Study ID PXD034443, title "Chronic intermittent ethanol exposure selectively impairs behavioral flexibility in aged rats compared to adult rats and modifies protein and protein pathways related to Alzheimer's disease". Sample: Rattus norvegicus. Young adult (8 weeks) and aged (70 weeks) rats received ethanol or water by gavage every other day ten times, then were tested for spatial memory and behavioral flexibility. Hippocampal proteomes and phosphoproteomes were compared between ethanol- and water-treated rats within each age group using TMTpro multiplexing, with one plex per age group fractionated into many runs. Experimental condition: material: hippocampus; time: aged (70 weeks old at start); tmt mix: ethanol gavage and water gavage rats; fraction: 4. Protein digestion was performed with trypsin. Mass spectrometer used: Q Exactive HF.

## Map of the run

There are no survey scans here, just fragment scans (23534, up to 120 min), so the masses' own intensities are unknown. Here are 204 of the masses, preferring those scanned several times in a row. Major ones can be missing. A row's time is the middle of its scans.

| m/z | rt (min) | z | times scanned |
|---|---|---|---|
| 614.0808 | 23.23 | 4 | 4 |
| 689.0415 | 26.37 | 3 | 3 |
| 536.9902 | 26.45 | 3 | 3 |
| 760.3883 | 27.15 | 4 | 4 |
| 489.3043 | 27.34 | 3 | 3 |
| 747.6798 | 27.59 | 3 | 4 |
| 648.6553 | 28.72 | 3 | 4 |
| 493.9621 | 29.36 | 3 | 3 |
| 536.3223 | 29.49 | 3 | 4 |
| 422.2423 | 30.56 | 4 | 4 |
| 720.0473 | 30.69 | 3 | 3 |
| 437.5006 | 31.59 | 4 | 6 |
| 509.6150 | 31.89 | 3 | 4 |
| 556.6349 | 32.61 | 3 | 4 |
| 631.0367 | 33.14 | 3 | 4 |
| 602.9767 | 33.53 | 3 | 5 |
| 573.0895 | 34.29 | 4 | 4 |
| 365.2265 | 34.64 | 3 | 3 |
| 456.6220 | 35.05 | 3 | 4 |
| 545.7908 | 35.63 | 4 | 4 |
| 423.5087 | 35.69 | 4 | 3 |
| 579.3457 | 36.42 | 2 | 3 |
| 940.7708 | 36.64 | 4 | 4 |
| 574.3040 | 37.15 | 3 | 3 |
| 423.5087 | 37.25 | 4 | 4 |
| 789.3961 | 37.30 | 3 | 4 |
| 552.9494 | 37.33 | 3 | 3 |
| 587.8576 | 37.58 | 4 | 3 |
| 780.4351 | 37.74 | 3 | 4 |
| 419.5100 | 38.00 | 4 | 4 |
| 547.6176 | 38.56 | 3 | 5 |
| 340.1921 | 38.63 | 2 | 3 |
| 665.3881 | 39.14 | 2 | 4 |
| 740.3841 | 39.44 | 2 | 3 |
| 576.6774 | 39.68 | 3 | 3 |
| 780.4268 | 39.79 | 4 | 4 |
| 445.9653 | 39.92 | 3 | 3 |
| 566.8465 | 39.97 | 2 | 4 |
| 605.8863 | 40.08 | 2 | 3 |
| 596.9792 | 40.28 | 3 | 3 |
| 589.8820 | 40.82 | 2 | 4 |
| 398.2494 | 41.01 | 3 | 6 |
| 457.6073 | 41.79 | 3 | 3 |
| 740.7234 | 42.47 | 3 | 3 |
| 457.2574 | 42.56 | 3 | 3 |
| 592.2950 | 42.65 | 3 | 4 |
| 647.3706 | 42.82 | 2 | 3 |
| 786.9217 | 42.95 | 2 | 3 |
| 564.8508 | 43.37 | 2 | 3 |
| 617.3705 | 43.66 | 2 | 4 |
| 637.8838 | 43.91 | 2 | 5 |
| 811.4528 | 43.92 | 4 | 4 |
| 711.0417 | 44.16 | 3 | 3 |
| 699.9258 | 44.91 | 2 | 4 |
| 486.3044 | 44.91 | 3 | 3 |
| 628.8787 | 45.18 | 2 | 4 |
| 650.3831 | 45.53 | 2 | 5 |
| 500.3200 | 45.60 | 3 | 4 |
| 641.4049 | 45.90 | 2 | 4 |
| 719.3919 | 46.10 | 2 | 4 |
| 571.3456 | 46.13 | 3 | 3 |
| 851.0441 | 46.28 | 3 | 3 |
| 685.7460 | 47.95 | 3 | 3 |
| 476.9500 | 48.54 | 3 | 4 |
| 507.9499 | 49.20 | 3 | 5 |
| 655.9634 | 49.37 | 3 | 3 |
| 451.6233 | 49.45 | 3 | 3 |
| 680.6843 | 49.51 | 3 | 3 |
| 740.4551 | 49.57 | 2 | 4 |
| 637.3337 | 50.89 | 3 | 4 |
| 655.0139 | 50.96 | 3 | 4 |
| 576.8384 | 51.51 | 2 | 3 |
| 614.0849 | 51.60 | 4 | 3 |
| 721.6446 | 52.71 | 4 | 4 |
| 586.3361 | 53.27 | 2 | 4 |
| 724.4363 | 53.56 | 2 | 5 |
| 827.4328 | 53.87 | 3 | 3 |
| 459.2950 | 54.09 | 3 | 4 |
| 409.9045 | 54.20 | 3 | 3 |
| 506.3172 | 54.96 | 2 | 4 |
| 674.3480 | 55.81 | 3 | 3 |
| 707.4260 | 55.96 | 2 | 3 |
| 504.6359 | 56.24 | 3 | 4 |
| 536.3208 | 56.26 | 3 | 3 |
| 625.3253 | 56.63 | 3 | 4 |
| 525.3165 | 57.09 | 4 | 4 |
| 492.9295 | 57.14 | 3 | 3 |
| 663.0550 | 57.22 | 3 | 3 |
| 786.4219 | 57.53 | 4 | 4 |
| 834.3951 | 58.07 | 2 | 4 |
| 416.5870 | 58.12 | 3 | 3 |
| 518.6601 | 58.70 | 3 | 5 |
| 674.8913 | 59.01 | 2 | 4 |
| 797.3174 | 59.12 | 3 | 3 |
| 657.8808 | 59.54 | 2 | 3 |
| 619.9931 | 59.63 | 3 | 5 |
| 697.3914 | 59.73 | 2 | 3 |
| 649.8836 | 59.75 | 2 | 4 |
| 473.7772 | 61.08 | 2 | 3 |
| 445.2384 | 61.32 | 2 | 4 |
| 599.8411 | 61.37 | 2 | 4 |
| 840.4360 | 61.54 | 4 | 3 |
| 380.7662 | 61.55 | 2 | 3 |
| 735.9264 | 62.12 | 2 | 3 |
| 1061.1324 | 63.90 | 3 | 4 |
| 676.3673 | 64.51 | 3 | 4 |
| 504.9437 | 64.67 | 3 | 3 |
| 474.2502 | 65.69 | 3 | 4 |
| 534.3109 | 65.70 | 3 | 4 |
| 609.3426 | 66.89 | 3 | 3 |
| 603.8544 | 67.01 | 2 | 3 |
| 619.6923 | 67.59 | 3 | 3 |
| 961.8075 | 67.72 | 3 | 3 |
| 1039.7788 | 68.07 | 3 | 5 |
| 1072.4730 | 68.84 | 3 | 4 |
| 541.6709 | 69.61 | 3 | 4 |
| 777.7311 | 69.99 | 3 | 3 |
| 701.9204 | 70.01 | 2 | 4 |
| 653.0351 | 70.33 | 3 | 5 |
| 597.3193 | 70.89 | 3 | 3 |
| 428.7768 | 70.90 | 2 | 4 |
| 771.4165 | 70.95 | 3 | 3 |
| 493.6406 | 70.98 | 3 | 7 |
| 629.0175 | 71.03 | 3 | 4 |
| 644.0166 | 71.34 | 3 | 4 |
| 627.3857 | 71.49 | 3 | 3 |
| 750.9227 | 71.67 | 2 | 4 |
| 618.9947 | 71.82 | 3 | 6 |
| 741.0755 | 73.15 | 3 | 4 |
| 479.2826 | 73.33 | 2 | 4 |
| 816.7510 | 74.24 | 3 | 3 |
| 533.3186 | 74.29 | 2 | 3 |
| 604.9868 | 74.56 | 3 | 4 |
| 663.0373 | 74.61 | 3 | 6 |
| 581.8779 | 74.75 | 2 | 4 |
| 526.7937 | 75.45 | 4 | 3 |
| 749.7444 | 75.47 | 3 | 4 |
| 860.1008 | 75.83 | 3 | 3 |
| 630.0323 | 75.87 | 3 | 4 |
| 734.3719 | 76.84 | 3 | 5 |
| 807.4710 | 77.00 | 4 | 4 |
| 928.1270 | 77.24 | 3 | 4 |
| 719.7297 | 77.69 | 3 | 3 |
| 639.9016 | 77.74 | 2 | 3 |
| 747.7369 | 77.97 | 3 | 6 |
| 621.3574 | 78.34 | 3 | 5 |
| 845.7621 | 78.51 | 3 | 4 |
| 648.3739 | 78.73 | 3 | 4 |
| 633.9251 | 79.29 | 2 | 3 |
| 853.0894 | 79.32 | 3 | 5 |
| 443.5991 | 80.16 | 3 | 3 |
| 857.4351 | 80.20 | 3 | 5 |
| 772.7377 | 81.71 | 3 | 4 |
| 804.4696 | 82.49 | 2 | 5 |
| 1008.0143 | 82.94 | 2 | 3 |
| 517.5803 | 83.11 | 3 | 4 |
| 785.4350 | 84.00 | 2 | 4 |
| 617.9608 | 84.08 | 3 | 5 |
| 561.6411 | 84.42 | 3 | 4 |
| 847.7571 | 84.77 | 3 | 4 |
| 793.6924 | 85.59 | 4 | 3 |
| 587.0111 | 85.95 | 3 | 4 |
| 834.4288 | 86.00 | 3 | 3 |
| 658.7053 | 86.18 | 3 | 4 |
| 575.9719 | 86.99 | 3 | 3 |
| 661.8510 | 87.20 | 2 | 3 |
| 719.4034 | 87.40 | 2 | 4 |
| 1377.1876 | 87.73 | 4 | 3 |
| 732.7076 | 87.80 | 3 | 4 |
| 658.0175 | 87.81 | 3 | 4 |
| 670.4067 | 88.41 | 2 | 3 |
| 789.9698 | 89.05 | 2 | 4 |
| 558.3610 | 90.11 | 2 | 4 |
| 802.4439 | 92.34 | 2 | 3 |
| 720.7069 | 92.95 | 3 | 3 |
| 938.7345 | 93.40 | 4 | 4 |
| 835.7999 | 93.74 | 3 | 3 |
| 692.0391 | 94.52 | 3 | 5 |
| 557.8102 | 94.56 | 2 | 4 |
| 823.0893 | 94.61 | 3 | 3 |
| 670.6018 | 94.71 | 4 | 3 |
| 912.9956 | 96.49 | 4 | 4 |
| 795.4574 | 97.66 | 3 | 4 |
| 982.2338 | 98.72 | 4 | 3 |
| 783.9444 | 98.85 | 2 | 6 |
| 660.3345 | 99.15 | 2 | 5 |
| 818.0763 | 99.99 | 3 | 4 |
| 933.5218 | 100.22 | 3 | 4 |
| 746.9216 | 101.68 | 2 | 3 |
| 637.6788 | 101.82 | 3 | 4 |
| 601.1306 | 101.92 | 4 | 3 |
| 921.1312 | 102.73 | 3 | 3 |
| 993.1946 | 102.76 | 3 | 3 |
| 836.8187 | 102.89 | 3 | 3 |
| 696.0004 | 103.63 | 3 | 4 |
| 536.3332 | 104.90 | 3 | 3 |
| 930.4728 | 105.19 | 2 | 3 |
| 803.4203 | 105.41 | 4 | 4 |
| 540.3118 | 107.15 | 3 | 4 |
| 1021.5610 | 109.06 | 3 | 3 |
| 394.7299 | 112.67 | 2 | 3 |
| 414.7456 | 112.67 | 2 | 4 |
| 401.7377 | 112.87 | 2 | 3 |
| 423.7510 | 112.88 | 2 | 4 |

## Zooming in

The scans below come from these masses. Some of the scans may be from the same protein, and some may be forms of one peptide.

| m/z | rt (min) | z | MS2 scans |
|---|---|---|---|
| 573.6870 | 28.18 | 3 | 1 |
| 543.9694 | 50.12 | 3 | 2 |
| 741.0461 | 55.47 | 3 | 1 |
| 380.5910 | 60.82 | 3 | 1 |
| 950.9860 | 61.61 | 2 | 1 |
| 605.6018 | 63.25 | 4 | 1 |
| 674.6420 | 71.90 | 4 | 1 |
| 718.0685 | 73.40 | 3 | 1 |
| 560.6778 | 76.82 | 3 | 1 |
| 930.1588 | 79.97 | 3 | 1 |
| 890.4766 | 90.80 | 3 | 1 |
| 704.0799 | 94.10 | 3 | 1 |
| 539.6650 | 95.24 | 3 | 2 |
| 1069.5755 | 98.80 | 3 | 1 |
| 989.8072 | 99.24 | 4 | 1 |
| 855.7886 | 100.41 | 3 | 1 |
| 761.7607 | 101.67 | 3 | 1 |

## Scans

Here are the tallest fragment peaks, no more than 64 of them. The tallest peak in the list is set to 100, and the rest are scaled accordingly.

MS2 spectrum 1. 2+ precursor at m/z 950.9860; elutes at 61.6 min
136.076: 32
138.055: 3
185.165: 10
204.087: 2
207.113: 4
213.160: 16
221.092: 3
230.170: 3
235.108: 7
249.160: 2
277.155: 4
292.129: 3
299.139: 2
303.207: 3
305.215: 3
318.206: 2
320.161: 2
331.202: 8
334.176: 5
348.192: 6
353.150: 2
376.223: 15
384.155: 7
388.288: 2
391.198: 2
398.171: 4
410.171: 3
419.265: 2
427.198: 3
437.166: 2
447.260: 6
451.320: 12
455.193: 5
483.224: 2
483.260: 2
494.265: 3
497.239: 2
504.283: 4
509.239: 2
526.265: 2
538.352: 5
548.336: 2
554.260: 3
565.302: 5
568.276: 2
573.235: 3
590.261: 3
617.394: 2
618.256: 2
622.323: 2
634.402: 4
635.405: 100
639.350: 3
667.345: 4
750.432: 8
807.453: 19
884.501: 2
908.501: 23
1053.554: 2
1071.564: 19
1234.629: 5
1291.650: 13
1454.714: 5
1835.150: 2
First choice: VLYAYGYYTGDPSK[+304.2071] (near certain, 99%)
Source protein: Microsomal glutathione S-transferase 3 (Mgst3, D4ADS4)
Peaks accounted for: immonium Y (136.08), a2 (185.17), internal YA-28 (207.11), b2 (213.16), internal YG (221.09), internal YA (235.11), internal LY-28 (249.16), internal LY (277.16), internal AYG (292.13), whole tag (305.22), internal LYA (348.19), b3 (376.22), internal YGY (384.16), internal YAY (398.17), a4 (419.27), internal YTGD (437.17), b4 (447.26), y1 (451.32), internal YAYG (455.19), y2 (538.35), y3-18 (617.39), y3 (635.41), a6 (639.35), b6 (667.35), y4 (750.43), y5 (807.45), y6 (908.50), y7-18 (1053.55), y7 (1071.56), y8 (1234.63), y9 (1291.65), y10 (1454.71)

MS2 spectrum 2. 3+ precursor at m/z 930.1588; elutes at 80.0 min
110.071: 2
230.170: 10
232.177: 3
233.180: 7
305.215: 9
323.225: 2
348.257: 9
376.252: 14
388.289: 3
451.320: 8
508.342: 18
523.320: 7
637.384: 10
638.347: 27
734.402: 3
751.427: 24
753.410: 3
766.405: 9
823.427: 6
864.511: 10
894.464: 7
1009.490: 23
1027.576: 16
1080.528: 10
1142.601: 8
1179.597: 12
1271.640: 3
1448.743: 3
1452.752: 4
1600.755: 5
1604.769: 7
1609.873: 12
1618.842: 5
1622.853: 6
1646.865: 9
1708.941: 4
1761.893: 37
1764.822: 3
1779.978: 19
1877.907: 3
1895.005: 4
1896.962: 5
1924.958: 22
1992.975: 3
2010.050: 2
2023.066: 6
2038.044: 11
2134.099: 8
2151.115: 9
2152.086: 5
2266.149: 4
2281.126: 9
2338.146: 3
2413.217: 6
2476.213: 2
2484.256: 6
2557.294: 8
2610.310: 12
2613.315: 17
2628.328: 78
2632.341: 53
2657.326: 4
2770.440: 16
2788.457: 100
First choice: unassigned

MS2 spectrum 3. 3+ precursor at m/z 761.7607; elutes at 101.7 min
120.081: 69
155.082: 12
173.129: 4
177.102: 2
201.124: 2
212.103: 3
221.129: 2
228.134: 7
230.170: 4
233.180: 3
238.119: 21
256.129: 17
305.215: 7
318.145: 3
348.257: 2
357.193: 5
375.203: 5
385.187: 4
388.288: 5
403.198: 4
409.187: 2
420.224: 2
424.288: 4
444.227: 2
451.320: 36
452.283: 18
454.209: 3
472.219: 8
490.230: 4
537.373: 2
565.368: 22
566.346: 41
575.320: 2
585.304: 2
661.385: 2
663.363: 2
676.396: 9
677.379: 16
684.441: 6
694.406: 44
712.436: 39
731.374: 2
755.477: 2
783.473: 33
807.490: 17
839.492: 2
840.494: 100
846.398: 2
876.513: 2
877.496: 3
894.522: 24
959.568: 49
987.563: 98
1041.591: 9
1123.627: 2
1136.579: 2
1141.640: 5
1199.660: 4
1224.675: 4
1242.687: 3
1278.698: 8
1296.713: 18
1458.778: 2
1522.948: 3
First choice: [+304.2071]-FLFAGFPGTFSLQDK[+304.2071] (near certain, 99%)
Source protein: Vacuolar protein sorting 13 homolog D (Vps13d, A0A8I6GHP9)
Peaks accounted for: immonium F (120.08), internal PG (155.08), internal SL-28 (173.13), internal SL (201.12), internal PGT-18 (238.12), internal PGT (256.13), whole tag (305.22), internal FPGT (403.20), a1 (424.29), y1 (451.32), b1 (452.28), internal PGTFS (490.23), a2 (537.37), b2 (565.37), y2 (566.35), y3-18 (676.40), y3-17 (677.38), a3 (684.44), y3 (694.41), b3 (712.44), a4 (755.48), b4 (783.47), y4 (807.49), b5 (840.49), y5-18 (876.51), y5-17 (877.50), y5 (894.52), a6 (959.57), b6 (987.56), y6 (1041.59), b8-18 (1123.63), b8 (1141.64), y8 (1199.66), b9-18 (1224.68), b9 (1242.69), y9-18 (1278.70), y9 (1296.71), b11-18 (1458.78)

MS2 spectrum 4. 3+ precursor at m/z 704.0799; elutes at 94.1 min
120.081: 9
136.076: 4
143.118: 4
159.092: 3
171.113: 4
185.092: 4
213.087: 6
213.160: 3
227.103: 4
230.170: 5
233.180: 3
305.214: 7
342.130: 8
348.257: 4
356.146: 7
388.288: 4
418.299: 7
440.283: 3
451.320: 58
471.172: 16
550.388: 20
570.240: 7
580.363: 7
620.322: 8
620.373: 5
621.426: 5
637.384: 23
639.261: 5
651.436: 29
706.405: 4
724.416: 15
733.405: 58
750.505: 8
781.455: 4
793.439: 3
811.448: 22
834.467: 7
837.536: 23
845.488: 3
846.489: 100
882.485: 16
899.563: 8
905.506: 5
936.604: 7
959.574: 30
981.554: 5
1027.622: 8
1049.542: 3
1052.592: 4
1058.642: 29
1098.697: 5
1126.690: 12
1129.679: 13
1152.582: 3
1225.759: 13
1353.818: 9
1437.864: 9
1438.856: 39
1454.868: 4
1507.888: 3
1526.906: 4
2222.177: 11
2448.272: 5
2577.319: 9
First choice: [+304.2071]-EDALILVAVASSGEK[+304.2071] (near certain, 99%)
Source protein: Rap guanine nucleotide exchange factor like 1 (Rapgefl1, A0A8J8XFA0)
Peaks accounted for: internal VA-28 (143.12), internal VA (171.11), internal LV (213.16), whole tag (305.21), y1 (451.32), y2 (580.36), b3 (620.32), y3 (637.38), y4-18 (706.41), y4 (724.42), b4 (733.41), y5-18 (793.44), y5 (811.45), b5 (846.49), y6 (882.49), b6 (959.57), y7 (981.55), y8 (1052.59), b7 (1058.64), b8 (1129.68)

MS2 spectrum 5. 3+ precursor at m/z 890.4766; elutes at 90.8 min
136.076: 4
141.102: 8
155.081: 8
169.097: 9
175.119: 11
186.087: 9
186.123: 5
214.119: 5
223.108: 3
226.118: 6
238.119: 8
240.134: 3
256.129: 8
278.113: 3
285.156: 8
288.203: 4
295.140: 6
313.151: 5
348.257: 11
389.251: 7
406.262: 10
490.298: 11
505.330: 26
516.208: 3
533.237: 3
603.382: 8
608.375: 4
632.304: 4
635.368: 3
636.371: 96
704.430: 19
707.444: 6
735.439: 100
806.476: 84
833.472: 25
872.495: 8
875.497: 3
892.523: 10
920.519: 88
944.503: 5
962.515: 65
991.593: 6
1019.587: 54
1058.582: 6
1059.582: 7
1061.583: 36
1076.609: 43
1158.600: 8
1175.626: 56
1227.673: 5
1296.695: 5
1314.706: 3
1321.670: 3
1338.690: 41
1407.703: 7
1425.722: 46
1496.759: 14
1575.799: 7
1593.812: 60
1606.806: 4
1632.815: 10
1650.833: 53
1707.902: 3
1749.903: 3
First choice: [+304.2071]-TVMVANVGPASYNVEETLTTLR (near certain, 99%)
Source protein: Kinesin-like protein (Kif3b, A0ABK0LAF7)
Peaks accounted for: immonium Y (136.08), internal PA-28 (141.10), internal GP (155.08), internal PA (169.10), y1 (175.12), internal AN (186.09), y3-18^2 (186.12), internal NV (214.12), internal GPA (226.12), internal PAS-18 (238.12), internal PAS (256.13), internal YN (278.11), internal VAN (285.16), y2 (288.20), internal GPAS (313.15), y3 (389.25), b1 (406.26), y4 (490.30), b2 (505.33), internal PASYN (533.24), y5 (603.38), a3 (608.38), internal PASYNV (632.30), b3 (636.37), y6 (704.43), a4 (707.44), b4 (735.44), b5 (806.48), y7 (833.47), a6 (892.52), b6 (920.52), y8-18 (944.50), y8 (962.52), a7 (991.59), b7 (1019.59), b8-17 (1059.58), y9 (1061.58), b8 (1076.61), y10-17 (1158.60), y10 (1175.63), b10-17 (1227.67), b11-17 (1314.71), y11-17 (1321.67), y11 (1338.69), y12-18 (1407.70), y12 (1425.72), y13 (1496.76), y14-18 (1575.80), y14 (1593.81), y15-18 (1632.82), y15 (1650.83), b14 (1707.90), y16 (1749.90)

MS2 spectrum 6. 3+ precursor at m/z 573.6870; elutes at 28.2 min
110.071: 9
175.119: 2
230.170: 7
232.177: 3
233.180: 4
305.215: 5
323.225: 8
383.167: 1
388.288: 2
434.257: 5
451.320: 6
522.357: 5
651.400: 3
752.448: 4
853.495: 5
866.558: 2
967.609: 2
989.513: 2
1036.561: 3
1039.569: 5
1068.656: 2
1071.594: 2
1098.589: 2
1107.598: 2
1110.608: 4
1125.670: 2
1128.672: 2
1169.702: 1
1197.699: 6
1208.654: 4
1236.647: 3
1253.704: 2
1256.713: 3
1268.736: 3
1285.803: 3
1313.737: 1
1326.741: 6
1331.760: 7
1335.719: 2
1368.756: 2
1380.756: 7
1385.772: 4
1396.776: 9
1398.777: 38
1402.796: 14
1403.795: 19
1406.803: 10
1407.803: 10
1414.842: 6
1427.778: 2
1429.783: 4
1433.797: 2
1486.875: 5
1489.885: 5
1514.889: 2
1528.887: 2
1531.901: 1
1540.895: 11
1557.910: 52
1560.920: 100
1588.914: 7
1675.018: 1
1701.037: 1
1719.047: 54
First choice: [+304.2071]-EK[+304.2071]TTEAK[+304.2071] (very likely, 90%)
Source protein: Zinc finger Ran-binding domain-containing protein 2 (Zranb2, O35986)
Peaks accounted for: whole tag (305.22), b1 (434.26), y1 (451.32), y2 (522.36), y3 (651.40), y4 (752.45), y5 (853.50), b2 (866.56), b3 (967.61), b4 (1068.66), a5 (1169.70), b5 (1197.70), b6 (1268.74), y6 (1285.80), prec (1719.05)

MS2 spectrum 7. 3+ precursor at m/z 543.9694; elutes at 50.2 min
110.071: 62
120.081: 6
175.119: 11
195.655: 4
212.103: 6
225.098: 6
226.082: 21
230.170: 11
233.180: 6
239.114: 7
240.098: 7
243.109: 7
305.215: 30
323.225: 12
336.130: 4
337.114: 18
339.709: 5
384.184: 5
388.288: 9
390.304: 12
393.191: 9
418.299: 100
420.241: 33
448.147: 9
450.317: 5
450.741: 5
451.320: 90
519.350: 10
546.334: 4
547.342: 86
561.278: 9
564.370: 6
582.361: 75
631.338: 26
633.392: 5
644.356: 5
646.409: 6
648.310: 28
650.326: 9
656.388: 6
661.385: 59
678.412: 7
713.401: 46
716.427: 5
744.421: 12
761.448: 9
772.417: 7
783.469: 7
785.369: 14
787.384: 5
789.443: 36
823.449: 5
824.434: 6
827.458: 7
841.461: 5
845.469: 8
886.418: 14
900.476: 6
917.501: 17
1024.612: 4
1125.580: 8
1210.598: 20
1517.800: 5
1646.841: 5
First choice: [+304.2071]-LENQQMMK[+304.2071] (near certain, 99%)
Source protein: Kinesin-like protein (Kif3b, A0ABK0LAF7)
Peaks accounted for: internal NQ (243.11), whole tag (305.22), a1 (390.30), b1 (418.30), y1 (451.32), a2 (519.35), b2 (547.34), y2 (582.36), a3 (633.39), b3-17 (644.36), b3 (661.39), y3 (713.40), a4 (761.45), b4-17 (772.42), b4 (789.44), y4-18 (823.45), y4-17 (824.43), y4 (841.46), b5-17 (900.48), b5 (917.50)

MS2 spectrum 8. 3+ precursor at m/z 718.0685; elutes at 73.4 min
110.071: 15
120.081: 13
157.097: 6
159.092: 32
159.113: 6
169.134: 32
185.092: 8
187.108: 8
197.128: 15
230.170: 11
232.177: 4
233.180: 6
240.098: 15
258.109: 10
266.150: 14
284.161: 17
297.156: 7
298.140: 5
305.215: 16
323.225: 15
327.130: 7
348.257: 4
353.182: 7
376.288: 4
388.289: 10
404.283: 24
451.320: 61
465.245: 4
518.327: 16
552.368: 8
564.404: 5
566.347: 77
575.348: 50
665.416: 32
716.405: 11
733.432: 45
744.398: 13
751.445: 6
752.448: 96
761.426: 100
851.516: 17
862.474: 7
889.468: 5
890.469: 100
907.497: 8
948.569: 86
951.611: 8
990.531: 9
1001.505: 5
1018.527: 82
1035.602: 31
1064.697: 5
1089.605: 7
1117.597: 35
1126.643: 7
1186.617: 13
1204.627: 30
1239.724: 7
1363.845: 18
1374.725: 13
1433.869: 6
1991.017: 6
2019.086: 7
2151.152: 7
First choice: [+304.2071]-VNGWEQVSPVSVDK[+304.2071] (near certain, 99%)
Source protein: Vacuolar protein sorting 13 homolog D (Vps13d, A0A8I6GHP9)
Peaks accounted for: internal SP-28 (157.10), immonium W (159.09), internal VS-28 (159.11), internal PV-28 (169.13), internal SP (185.09), internal VS (187.11), internal PV (197.13), internal EQ-18 (240.10), internal EQ (258.11), internal VSP-18 (266.15), internal VSP (284.16), whole tag (305.22), a1 (376.29), b1 (404.28), y1 (451.32), b2 (518.33), y2 (566.35), b3 (575.35), y3 (665.42), a4 (733.43), b4-17 (744.40), y4 (752.45), b4 (761.43), y5 (851.52), a5 (862.47), b5 (890.47), y6 (948.57), a6 (990.53), b6-17 (1001.51), b6 (1018.53), y7 (1035.60), a7 (1089.61), b7 (1117.60), b8-18 (1186.62), b8 (1204.63)

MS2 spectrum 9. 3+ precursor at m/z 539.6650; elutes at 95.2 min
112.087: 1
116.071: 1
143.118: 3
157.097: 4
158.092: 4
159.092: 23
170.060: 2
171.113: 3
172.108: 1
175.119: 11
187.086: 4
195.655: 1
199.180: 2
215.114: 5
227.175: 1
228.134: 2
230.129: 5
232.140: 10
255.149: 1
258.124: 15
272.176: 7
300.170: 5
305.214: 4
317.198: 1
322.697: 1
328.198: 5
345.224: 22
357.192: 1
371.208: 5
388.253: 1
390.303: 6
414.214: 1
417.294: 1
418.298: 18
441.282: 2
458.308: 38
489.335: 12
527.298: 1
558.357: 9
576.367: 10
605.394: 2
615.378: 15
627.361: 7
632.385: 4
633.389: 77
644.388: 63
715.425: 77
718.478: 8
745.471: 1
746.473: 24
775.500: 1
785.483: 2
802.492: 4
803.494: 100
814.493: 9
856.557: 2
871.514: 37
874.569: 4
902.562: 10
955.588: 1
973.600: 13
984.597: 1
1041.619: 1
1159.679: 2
First choice: [+304.2071]-IASGLGVAWIIGR (near certain, 99%)
Source protein: Microsomal glutathione S-transferase 3 (Mgst3, D4ADS4)
Peaks accounted for: immonium R-17 (112.09), internal GL-28 (143.12), internal GV (157.10), y1-17 (158.09), immonium W (159.09), internal GL (171.11), y1 (175.12), internal II-28 (199.18), y2-17 (215.11), internal II (227.18), internal GLG (228.13), internal AW-28 (230.13), y2 (232.14), internal AW (258.12), internal WI-28 (272.18), internal WI (300.17), whole tag (305.21), y5^2 (322.70), y3-17 (328.20), y3 (345.22), internal VAW (357.19), internal AWI (371.21), a1 (390.30), internal GVAW (414.21), b1 (418.30), y4-17 (441.28), y4 (458.31), b2 (489.34), b3-18 (558.36), b3 (576.37), a4 (605.39), b4-18 (615.38), y5-17 (627.36), b4 (633.39), y5 (644.39), y6 (715.43), a5 (718.48), b5 (746.47), a6 (775.50), b6-18 (785.48), b6 (803.49), y7 (814.49), y8 (871.51), a7 (874.57), b7 (902.56), b8-18 (955.59), b8 (973.60), y9 (984.60), y10 (1041.62), b9 (1159.68)

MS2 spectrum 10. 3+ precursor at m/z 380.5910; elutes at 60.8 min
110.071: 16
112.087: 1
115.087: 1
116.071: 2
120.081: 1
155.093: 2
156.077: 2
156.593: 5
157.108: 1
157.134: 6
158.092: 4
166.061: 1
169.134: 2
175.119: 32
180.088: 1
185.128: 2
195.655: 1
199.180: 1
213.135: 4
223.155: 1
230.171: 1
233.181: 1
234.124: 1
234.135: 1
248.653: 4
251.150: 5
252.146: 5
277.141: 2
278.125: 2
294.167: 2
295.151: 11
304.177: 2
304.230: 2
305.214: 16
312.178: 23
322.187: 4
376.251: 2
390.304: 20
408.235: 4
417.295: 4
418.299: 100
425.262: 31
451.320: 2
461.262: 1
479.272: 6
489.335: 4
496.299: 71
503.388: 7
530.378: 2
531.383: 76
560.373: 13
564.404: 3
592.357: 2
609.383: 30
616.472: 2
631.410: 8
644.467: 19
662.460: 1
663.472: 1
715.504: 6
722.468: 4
First choice: [+304.2071]-LLLALHR (near certain, 99%)
Source protein: Protein dispatched homolog 2 (Disp2, D3ZBZ6)
Peaks accounted for: immonium H (110.07), immonium R-17 (112.09), y2^2 (156.59), y1-18 (157.11), internal LA-28 (157.13), y1-17 (158.09), y1 (175.12), internal LA (185.13), y3^2 (213.14), internal LH-28 (223.16), y4^2 (248.65), internal LH (251.15), y2-18 (294.17), y2-17 (295.15), whole tag (305.21), y2 (312.18), internal ALH (322.19), a1 (390.30), y3-17 (408.24), b1 (418.30), y3 (425.26), y4-17 (479.27), y4 (496.30), a2 (503.39), b2 (531.38), y5-17 (592.36), y5 (609.38), a3 (616.47), b3 (644.47), b4 (715.50), y6 (722.47)

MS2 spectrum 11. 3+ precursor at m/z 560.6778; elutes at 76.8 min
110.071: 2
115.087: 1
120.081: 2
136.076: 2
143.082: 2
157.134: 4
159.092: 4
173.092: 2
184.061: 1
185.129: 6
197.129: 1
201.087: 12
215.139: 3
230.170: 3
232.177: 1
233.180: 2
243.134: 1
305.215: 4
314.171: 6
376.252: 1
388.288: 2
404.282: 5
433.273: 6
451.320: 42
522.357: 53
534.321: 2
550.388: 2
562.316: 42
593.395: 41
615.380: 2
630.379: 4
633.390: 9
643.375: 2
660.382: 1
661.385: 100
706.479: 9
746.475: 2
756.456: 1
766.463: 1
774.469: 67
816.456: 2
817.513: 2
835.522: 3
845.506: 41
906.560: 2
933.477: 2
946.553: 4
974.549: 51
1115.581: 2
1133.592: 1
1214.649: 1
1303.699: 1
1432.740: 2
First choice: [+304.2071]-QEVLAELAAK[+304.2071] (near certain, 99%)
Source protein: Alanine aminotransferase 1 (Gpt, P25409)
Peaks accounted for: internal AA-28 (115.09), internal AA (143.08), internal LA-28 (157.13), internal AE-28 (173.09), internal LA (185.13), internal AE (201.09), internal EL-28 (215.14), internal EL (243.13), whole tag (305.22), internal LAE (314.17), b1 (433.27), y1 (451.32), y2 (522.36), a2 (534.32), b2 (562.32), y3 (593.40), y9-18^2 (615.38), a3 (633.39), b3-18 (643.38), b3 (661.39), y4 (706.48), a4 (746.48), b4-18 (756.46), b4 (774.47), y5-18 (817.51), y5 (835.52), b5 (845.51), y6 (906.56), a6 (946.55), b6 (974.55)

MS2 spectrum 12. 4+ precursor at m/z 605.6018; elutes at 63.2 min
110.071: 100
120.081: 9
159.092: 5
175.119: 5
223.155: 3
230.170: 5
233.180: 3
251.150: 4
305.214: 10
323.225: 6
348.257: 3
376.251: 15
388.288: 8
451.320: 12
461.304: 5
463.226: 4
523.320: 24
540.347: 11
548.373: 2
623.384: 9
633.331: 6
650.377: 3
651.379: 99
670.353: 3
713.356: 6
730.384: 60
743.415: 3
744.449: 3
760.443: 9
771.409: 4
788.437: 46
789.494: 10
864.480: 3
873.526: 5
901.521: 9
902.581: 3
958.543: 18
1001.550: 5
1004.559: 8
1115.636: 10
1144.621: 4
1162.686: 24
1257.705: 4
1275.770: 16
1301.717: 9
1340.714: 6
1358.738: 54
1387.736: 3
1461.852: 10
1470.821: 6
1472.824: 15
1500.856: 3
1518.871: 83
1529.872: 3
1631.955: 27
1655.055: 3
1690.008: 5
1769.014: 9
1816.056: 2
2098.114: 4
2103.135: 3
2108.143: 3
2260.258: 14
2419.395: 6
First choice: [+304.2071]-AFQHLGWIK[+304.2071]PGLGSGSR (near certain, 99%)
Source protein: Microsomal glutathione S-transferase 3 (Mgst3, D4ADS4)
Peaks accounted for: immonium H (110.07), immonium F (120.08), immonium W (159.09), y1 (175.12), internal HL-28 (223.16), internal HL (251.15), whole tag (305.21), a1 (348.26), b1 (376.25), y5 (463.23), b2 (523.32), a3 (623.38), y7 (633.33), b3 (651.38), y8-17 (713.36), y8 (730.38), a4 (760.44), b4-17 (771.41), b4 (788.44), internal GWIK[+304.2071] (789.49), a5 (873.53), b5 (901.52), b6 (958.54), b7 (1144.62), y9 (1162.69), b8 (1257.71), y10 (1275.77), y11 (1461.85), y12-18 (1500.86), y12 (1518.87), y13 (1631.96), b9 (1690.01), y14 (1769.01), prec (2419.40)

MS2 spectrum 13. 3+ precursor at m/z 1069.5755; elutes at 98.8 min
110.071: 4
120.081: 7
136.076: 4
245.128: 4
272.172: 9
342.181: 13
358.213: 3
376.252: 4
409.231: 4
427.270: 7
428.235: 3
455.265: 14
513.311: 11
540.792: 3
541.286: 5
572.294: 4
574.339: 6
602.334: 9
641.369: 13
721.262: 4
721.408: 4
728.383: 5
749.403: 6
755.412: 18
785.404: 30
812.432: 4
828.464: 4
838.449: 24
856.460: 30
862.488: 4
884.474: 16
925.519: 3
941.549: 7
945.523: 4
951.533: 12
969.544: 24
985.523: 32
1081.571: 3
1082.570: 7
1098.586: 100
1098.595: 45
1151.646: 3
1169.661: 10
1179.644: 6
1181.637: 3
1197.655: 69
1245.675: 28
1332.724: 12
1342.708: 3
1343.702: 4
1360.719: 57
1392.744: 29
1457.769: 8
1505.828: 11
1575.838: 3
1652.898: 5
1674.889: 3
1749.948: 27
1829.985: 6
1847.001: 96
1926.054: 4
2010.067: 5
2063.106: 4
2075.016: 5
First choice: [+304.2071]-AHQNTLEVYPPFLFFLTVGGVYHPR (near certain, 99%)
Source protein: Microsomal glutathione S-transferase 3 (Mgst3, D4ADS4)
Peaks accounted for: immonium H (110.07), immonium F (120.08), immonium Y (136.08), internal PF (245.13), y2 (272.17), internal PPF (342.18), internal PFL (358.21), b1 (376.25), y3 (409.23), internal PPFL (455.27), b2 (513.31), b7-18^2 (540.79), b7-17^2 (541.29), y4 (572.29), internal PPFLF (602.33), b3 (641.37), y6 (728.38), internal PPFLFF (749.40), b4 (755.41), y7 (785.40), a5 (828.46), b5-18 (838.45), b5 (856.46), y8 (884.47), a6 (941.55), b6-18 (951.53), b6 (969.54), y9 (985.52), b7 (1098.59), a8 (1169.66), b8-18 (1179.64), b8 (1197.66), y11 (1245.68), a9 (1332.72), b9-18 (1342.71), b9-17 (1343.70), b9 (1360.72), y12 (1392.74), b10 (1457.77), y13 (1505.83), y14 (1652.90), y15 (1749.95), y16-17 (1829.99), y16 (1847.00), y17 (2010.07)

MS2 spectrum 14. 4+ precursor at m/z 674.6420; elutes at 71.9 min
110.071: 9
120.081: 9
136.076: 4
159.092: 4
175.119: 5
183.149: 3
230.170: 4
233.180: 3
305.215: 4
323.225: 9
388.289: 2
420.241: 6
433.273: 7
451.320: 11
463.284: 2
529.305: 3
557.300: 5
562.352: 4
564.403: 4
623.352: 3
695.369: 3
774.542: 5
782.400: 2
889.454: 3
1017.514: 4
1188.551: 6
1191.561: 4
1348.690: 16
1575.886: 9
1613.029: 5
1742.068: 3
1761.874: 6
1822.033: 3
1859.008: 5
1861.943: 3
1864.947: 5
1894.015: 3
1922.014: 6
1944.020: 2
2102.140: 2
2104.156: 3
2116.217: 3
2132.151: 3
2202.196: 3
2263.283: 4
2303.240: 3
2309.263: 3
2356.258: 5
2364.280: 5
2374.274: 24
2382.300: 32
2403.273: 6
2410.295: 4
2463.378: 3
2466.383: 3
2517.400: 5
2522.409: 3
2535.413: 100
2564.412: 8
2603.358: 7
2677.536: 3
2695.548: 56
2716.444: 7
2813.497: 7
First choice: [+304.2071]-QFSSAEEAALK[+304.2071]EPIIK[+304.2071] with a sodium ion in place of a proton (+21.982 Da) (unlocalised) (toss-up, 40%); or something unlisted (toss-up, 60%)
Source protein: Methylcrotonoyl-CoA carboxylase beta chain, mitochondrial (Mccc2, Q5XIT9), if the peptide is right
Peaks accounted for: immonium F (120.08), whole tag (305.22), b1 (433.27), y1 (451.32), y5^2 (463.28), y2 (564.40), y4 (774.54), y9 (1613.03), y10 (1742.07), a12 (1894.02), b12 (1922.01), a14 (2104.16), y14 (2116.22), b14 (2132.15), y15 (2263.28), prec (2695.55)

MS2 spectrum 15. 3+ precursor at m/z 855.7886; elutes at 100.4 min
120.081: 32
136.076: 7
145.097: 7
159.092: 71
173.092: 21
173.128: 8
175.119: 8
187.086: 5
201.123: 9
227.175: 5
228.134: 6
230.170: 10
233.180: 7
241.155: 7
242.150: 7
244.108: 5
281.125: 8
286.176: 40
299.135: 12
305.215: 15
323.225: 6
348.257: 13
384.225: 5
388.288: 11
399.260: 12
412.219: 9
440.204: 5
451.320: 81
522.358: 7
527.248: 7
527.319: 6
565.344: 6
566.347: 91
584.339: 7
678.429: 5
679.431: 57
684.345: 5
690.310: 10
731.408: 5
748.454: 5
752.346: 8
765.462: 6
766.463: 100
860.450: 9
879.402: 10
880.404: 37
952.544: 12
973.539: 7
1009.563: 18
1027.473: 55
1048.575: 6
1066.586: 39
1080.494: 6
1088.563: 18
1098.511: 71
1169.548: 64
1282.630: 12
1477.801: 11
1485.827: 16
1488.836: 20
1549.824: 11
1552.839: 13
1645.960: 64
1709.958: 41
First choice: TALLQGFELDPSNLGGWSLDK[+304.2071] (near certain, 99%)
Source protein: Teneurin-2 (Tenm2, Q9R1K2)
Peaks accounted for: immonium F (120.08), a2 (145.10), immonium W (159.09), b2 (173.09), internal SL-28 (173.13), internal SL (201.12), internal LL (227.18), internal NL (228.13), internal LQ (242.15), internal GW (244.11), internal PSN-18 (281.13), b3 (286.18), internal PSN (299.14), whole tag (305.22), b4 (399.26), internal PSNL (412.22), y1 (451.32), b5 (527.32), y2 (566.35), b6 (584.34), y3 (679.43), b7 (731.41), y4-18 (748.45), y4 (766.46), b8 (860.45), y5 (952.54), b9 (973.54), y6 (1009.56), y7-18 (1048.58), y7 (1066.59), b10 (1088.56), y11 (1477.80)

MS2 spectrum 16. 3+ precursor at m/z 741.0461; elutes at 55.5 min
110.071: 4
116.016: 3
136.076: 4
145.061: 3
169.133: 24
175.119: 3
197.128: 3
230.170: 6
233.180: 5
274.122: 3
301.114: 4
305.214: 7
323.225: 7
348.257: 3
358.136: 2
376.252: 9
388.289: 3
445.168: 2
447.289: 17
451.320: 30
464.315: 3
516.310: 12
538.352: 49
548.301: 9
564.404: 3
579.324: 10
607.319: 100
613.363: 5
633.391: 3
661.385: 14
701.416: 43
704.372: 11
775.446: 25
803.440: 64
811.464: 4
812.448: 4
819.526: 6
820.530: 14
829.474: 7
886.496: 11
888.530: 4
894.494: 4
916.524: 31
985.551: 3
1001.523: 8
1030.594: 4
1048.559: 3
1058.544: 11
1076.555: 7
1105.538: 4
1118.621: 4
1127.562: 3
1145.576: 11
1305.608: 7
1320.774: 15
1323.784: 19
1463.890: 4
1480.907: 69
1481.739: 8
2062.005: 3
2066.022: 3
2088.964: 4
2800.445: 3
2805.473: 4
First choice: [+304.2071]-AAC[+57.0215]PVLC[+57.0215]SGN[+0.9840]GQYSK[+304.2071] (near certain, 99%)
Source protein: Teneurin-2 (Tenm2, Q9R1K2)
Peaks accounted for: immonium Y (136.08), internal SG (145.06), internal PV-28 (169.13), internal PV (197.13), internal LC[+57.0215] (274.12), internal N[+0.9840]GQ (301.11), whole tag (305.21), a1 (348.26), internal GN[+0.9840]GQ (358.14), b1 (376.25), b2 (447.29), y1 (451.32), y2 (538.35), a3 (579.32), b3 (607.32), y3 (701.42), b4 (704.37), a5 (775.45), b5 (803.44), y4-18 (811.46), y4-17 (812.45), y4 (829.47), y5 (886.50), a6 (888.53), b6 (916.52), y6 (1001.52), a7 (1048.56), y7 (1058.54), b7 (1076.56), y8-18 (1127.56), y8 (1145.58), y9 (1305.61)

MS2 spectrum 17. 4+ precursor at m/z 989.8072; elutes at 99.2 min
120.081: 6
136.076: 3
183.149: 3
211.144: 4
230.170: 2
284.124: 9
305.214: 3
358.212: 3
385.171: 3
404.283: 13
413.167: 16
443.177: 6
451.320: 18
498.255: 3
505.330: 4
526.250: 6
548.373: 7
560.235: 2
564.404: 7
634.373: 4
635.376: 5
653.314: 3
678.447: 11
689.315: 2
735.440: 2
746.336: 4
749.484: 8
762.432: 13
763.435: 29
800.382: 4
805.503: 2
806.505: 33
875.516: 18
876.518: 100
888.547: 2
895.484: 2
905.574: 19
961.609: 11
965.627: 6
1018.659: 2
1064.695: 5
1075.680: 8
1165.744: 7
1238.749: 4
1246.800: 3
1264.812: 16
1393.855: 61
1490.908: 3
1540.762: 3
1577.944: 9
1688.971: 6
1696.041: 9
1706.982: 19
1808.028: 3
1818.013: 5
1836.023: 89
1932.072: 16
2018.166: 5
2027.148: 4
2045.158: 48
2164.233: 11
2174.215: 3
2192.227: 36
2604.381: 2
First choice: [+304.2071]-K[+304.2071]LDVTVEPSEEPLFPADELYGIVGANLK[+304.2071] (near certain, 99%)
Source protein: Methylcrotonoyl-CoA carboxylase beta chain, mitochondrial (Mccc2, Q5XIT9)
Peaks accounted for: immonium F (120.08), immonium Y (136.08), internal PL-28 (183.15), internal PL (211.14), internal PAD (284.12), whole tag (305.21), internal PLF (358.21), internal PADE (413.17), internal EPSE (443.18), y1 (451.32), internal PADEL (526.25), y2 (564.40), internal PSEEPL (653.31), y3 (678.45), internal PADELY (689.32), y4 (749.48), y5 (806.51), y6-17 (888.55), y6 (905.57), b3 (965.63), y7 (1018.66), b4 (1064.70), y8 (1075.68), b5 (1165.74), y9 (1238.75), b6-18 (1246.80), b6 (1264.81), b7 (1393.86), b8 (1490.91), b9 (1577.94), b10-18 (1688.97), b10 (1706.98), a11 (1808.03), b11-18 (1818.01), b11 (1836.02)

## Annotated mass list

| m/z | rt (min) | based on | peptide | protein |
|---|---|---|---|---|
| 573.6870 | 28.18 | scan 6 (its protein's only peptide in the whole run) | [+304.2071]-EK[+304.2071]TTEAK[+304.2071] | Zranb2 (rests on one peptide) |
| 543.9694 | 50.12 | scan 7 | [+304.2071]-LENQQMMK[+304.2071] | Kif3b |
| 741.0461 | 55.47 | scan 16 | [+304.2071]-AAC[+57.0215]PVLC[+57.0215]SGN[+0.9840]GQYSK[+304.2071] | Tenm2 |
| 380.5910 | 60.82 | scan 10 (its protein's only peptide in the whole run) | [+304.2071]-LLLALHR | Disp2 (rests on one peptide) |
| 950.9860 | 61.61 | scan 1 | VLYAYGYYTGDPSK[+304.2071] | Mgst3 |
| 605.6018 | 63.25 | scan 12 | [+304.2071]-AFQHLGWIK[+304.2071]PGLGSGSR | Mgst3 |
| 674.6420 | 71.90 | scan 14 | [+304.2071]-QFSSAEEAALK[+304.2071]EPIIK[+304.2071], carrying a sodium ion in place of a proton (+21.982 Da) at an undetermined site (only a guess) | Mccc2, if the peptide is right |
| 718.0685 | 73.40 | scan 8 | [+304.2071]-VNGWEQVSPVSVDK[+304.2071] | Vps13d |
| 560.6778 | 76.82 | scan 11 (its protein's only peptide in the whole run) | [+304.2071]-QEVLAELAAK[+304.2071] | Gpt (rests on one peptide) |
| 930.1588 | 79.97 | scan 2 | unassigned | - |
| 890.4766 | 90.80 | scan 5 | [+304.2071]-TVMVANVGPASYNVEETLTTLR | Kif3b |
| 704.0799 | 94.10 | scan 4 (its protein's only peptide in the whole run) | [+304.2071]-EDALILVAVASSGEK[+304.2071] | Rapgefl1 (rests on one peptide) |
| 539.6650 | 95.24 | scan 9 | [+304.2071]-IASGLGVAWIIGR | Mgst3 |
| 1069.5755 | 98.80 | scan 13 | [+304.2071]-AHQNTLEVYPPFLFFLTVGGVYHPR | Mgst3 |
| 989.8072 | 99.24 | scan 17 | [+304.2071]-K[+304.2071]LDVTVEPSEEPLFPADELYGIVGANLK[+304.2071] | Mccc2 |
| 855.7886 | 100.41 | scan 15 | TALLQGFELDPSNLGGWSLDK[+304.2071] | Tenm2 |
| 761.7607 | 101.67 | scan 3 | [+304.2071]-FLFAGFPGTFSLQDK[+304.2071] | Vps13d |

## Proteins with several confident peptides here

- Scans 1, 9, 12 and 13: 4 peptides of Microsomal glutathione S-transferase 3 (Mgst3, D4ADS4). These scans cover residues 129-180 and 202-218 of its 221 residues.
- Scans 3 and 8: 2 peptides of Vacuolar protein sorting 13 homolog D (Vps13d, A0A8I6GHP9). These scans cover residues 2060-2074 and 2977-2990 of its 4390 residues.
- Scans 5 and 7: 2 peptides of Kinesin-like protein (Kif3b, A0ABK0LAF7). These scans cover residues 311-332 and 620-627 of its 747 residues.
- Scans 15 and 16: 2 peptides of Teneurin-2 (Tenm2, Q9R1K2). These scans cover residues 605-619 and 1163-1183 of its 2774 residues.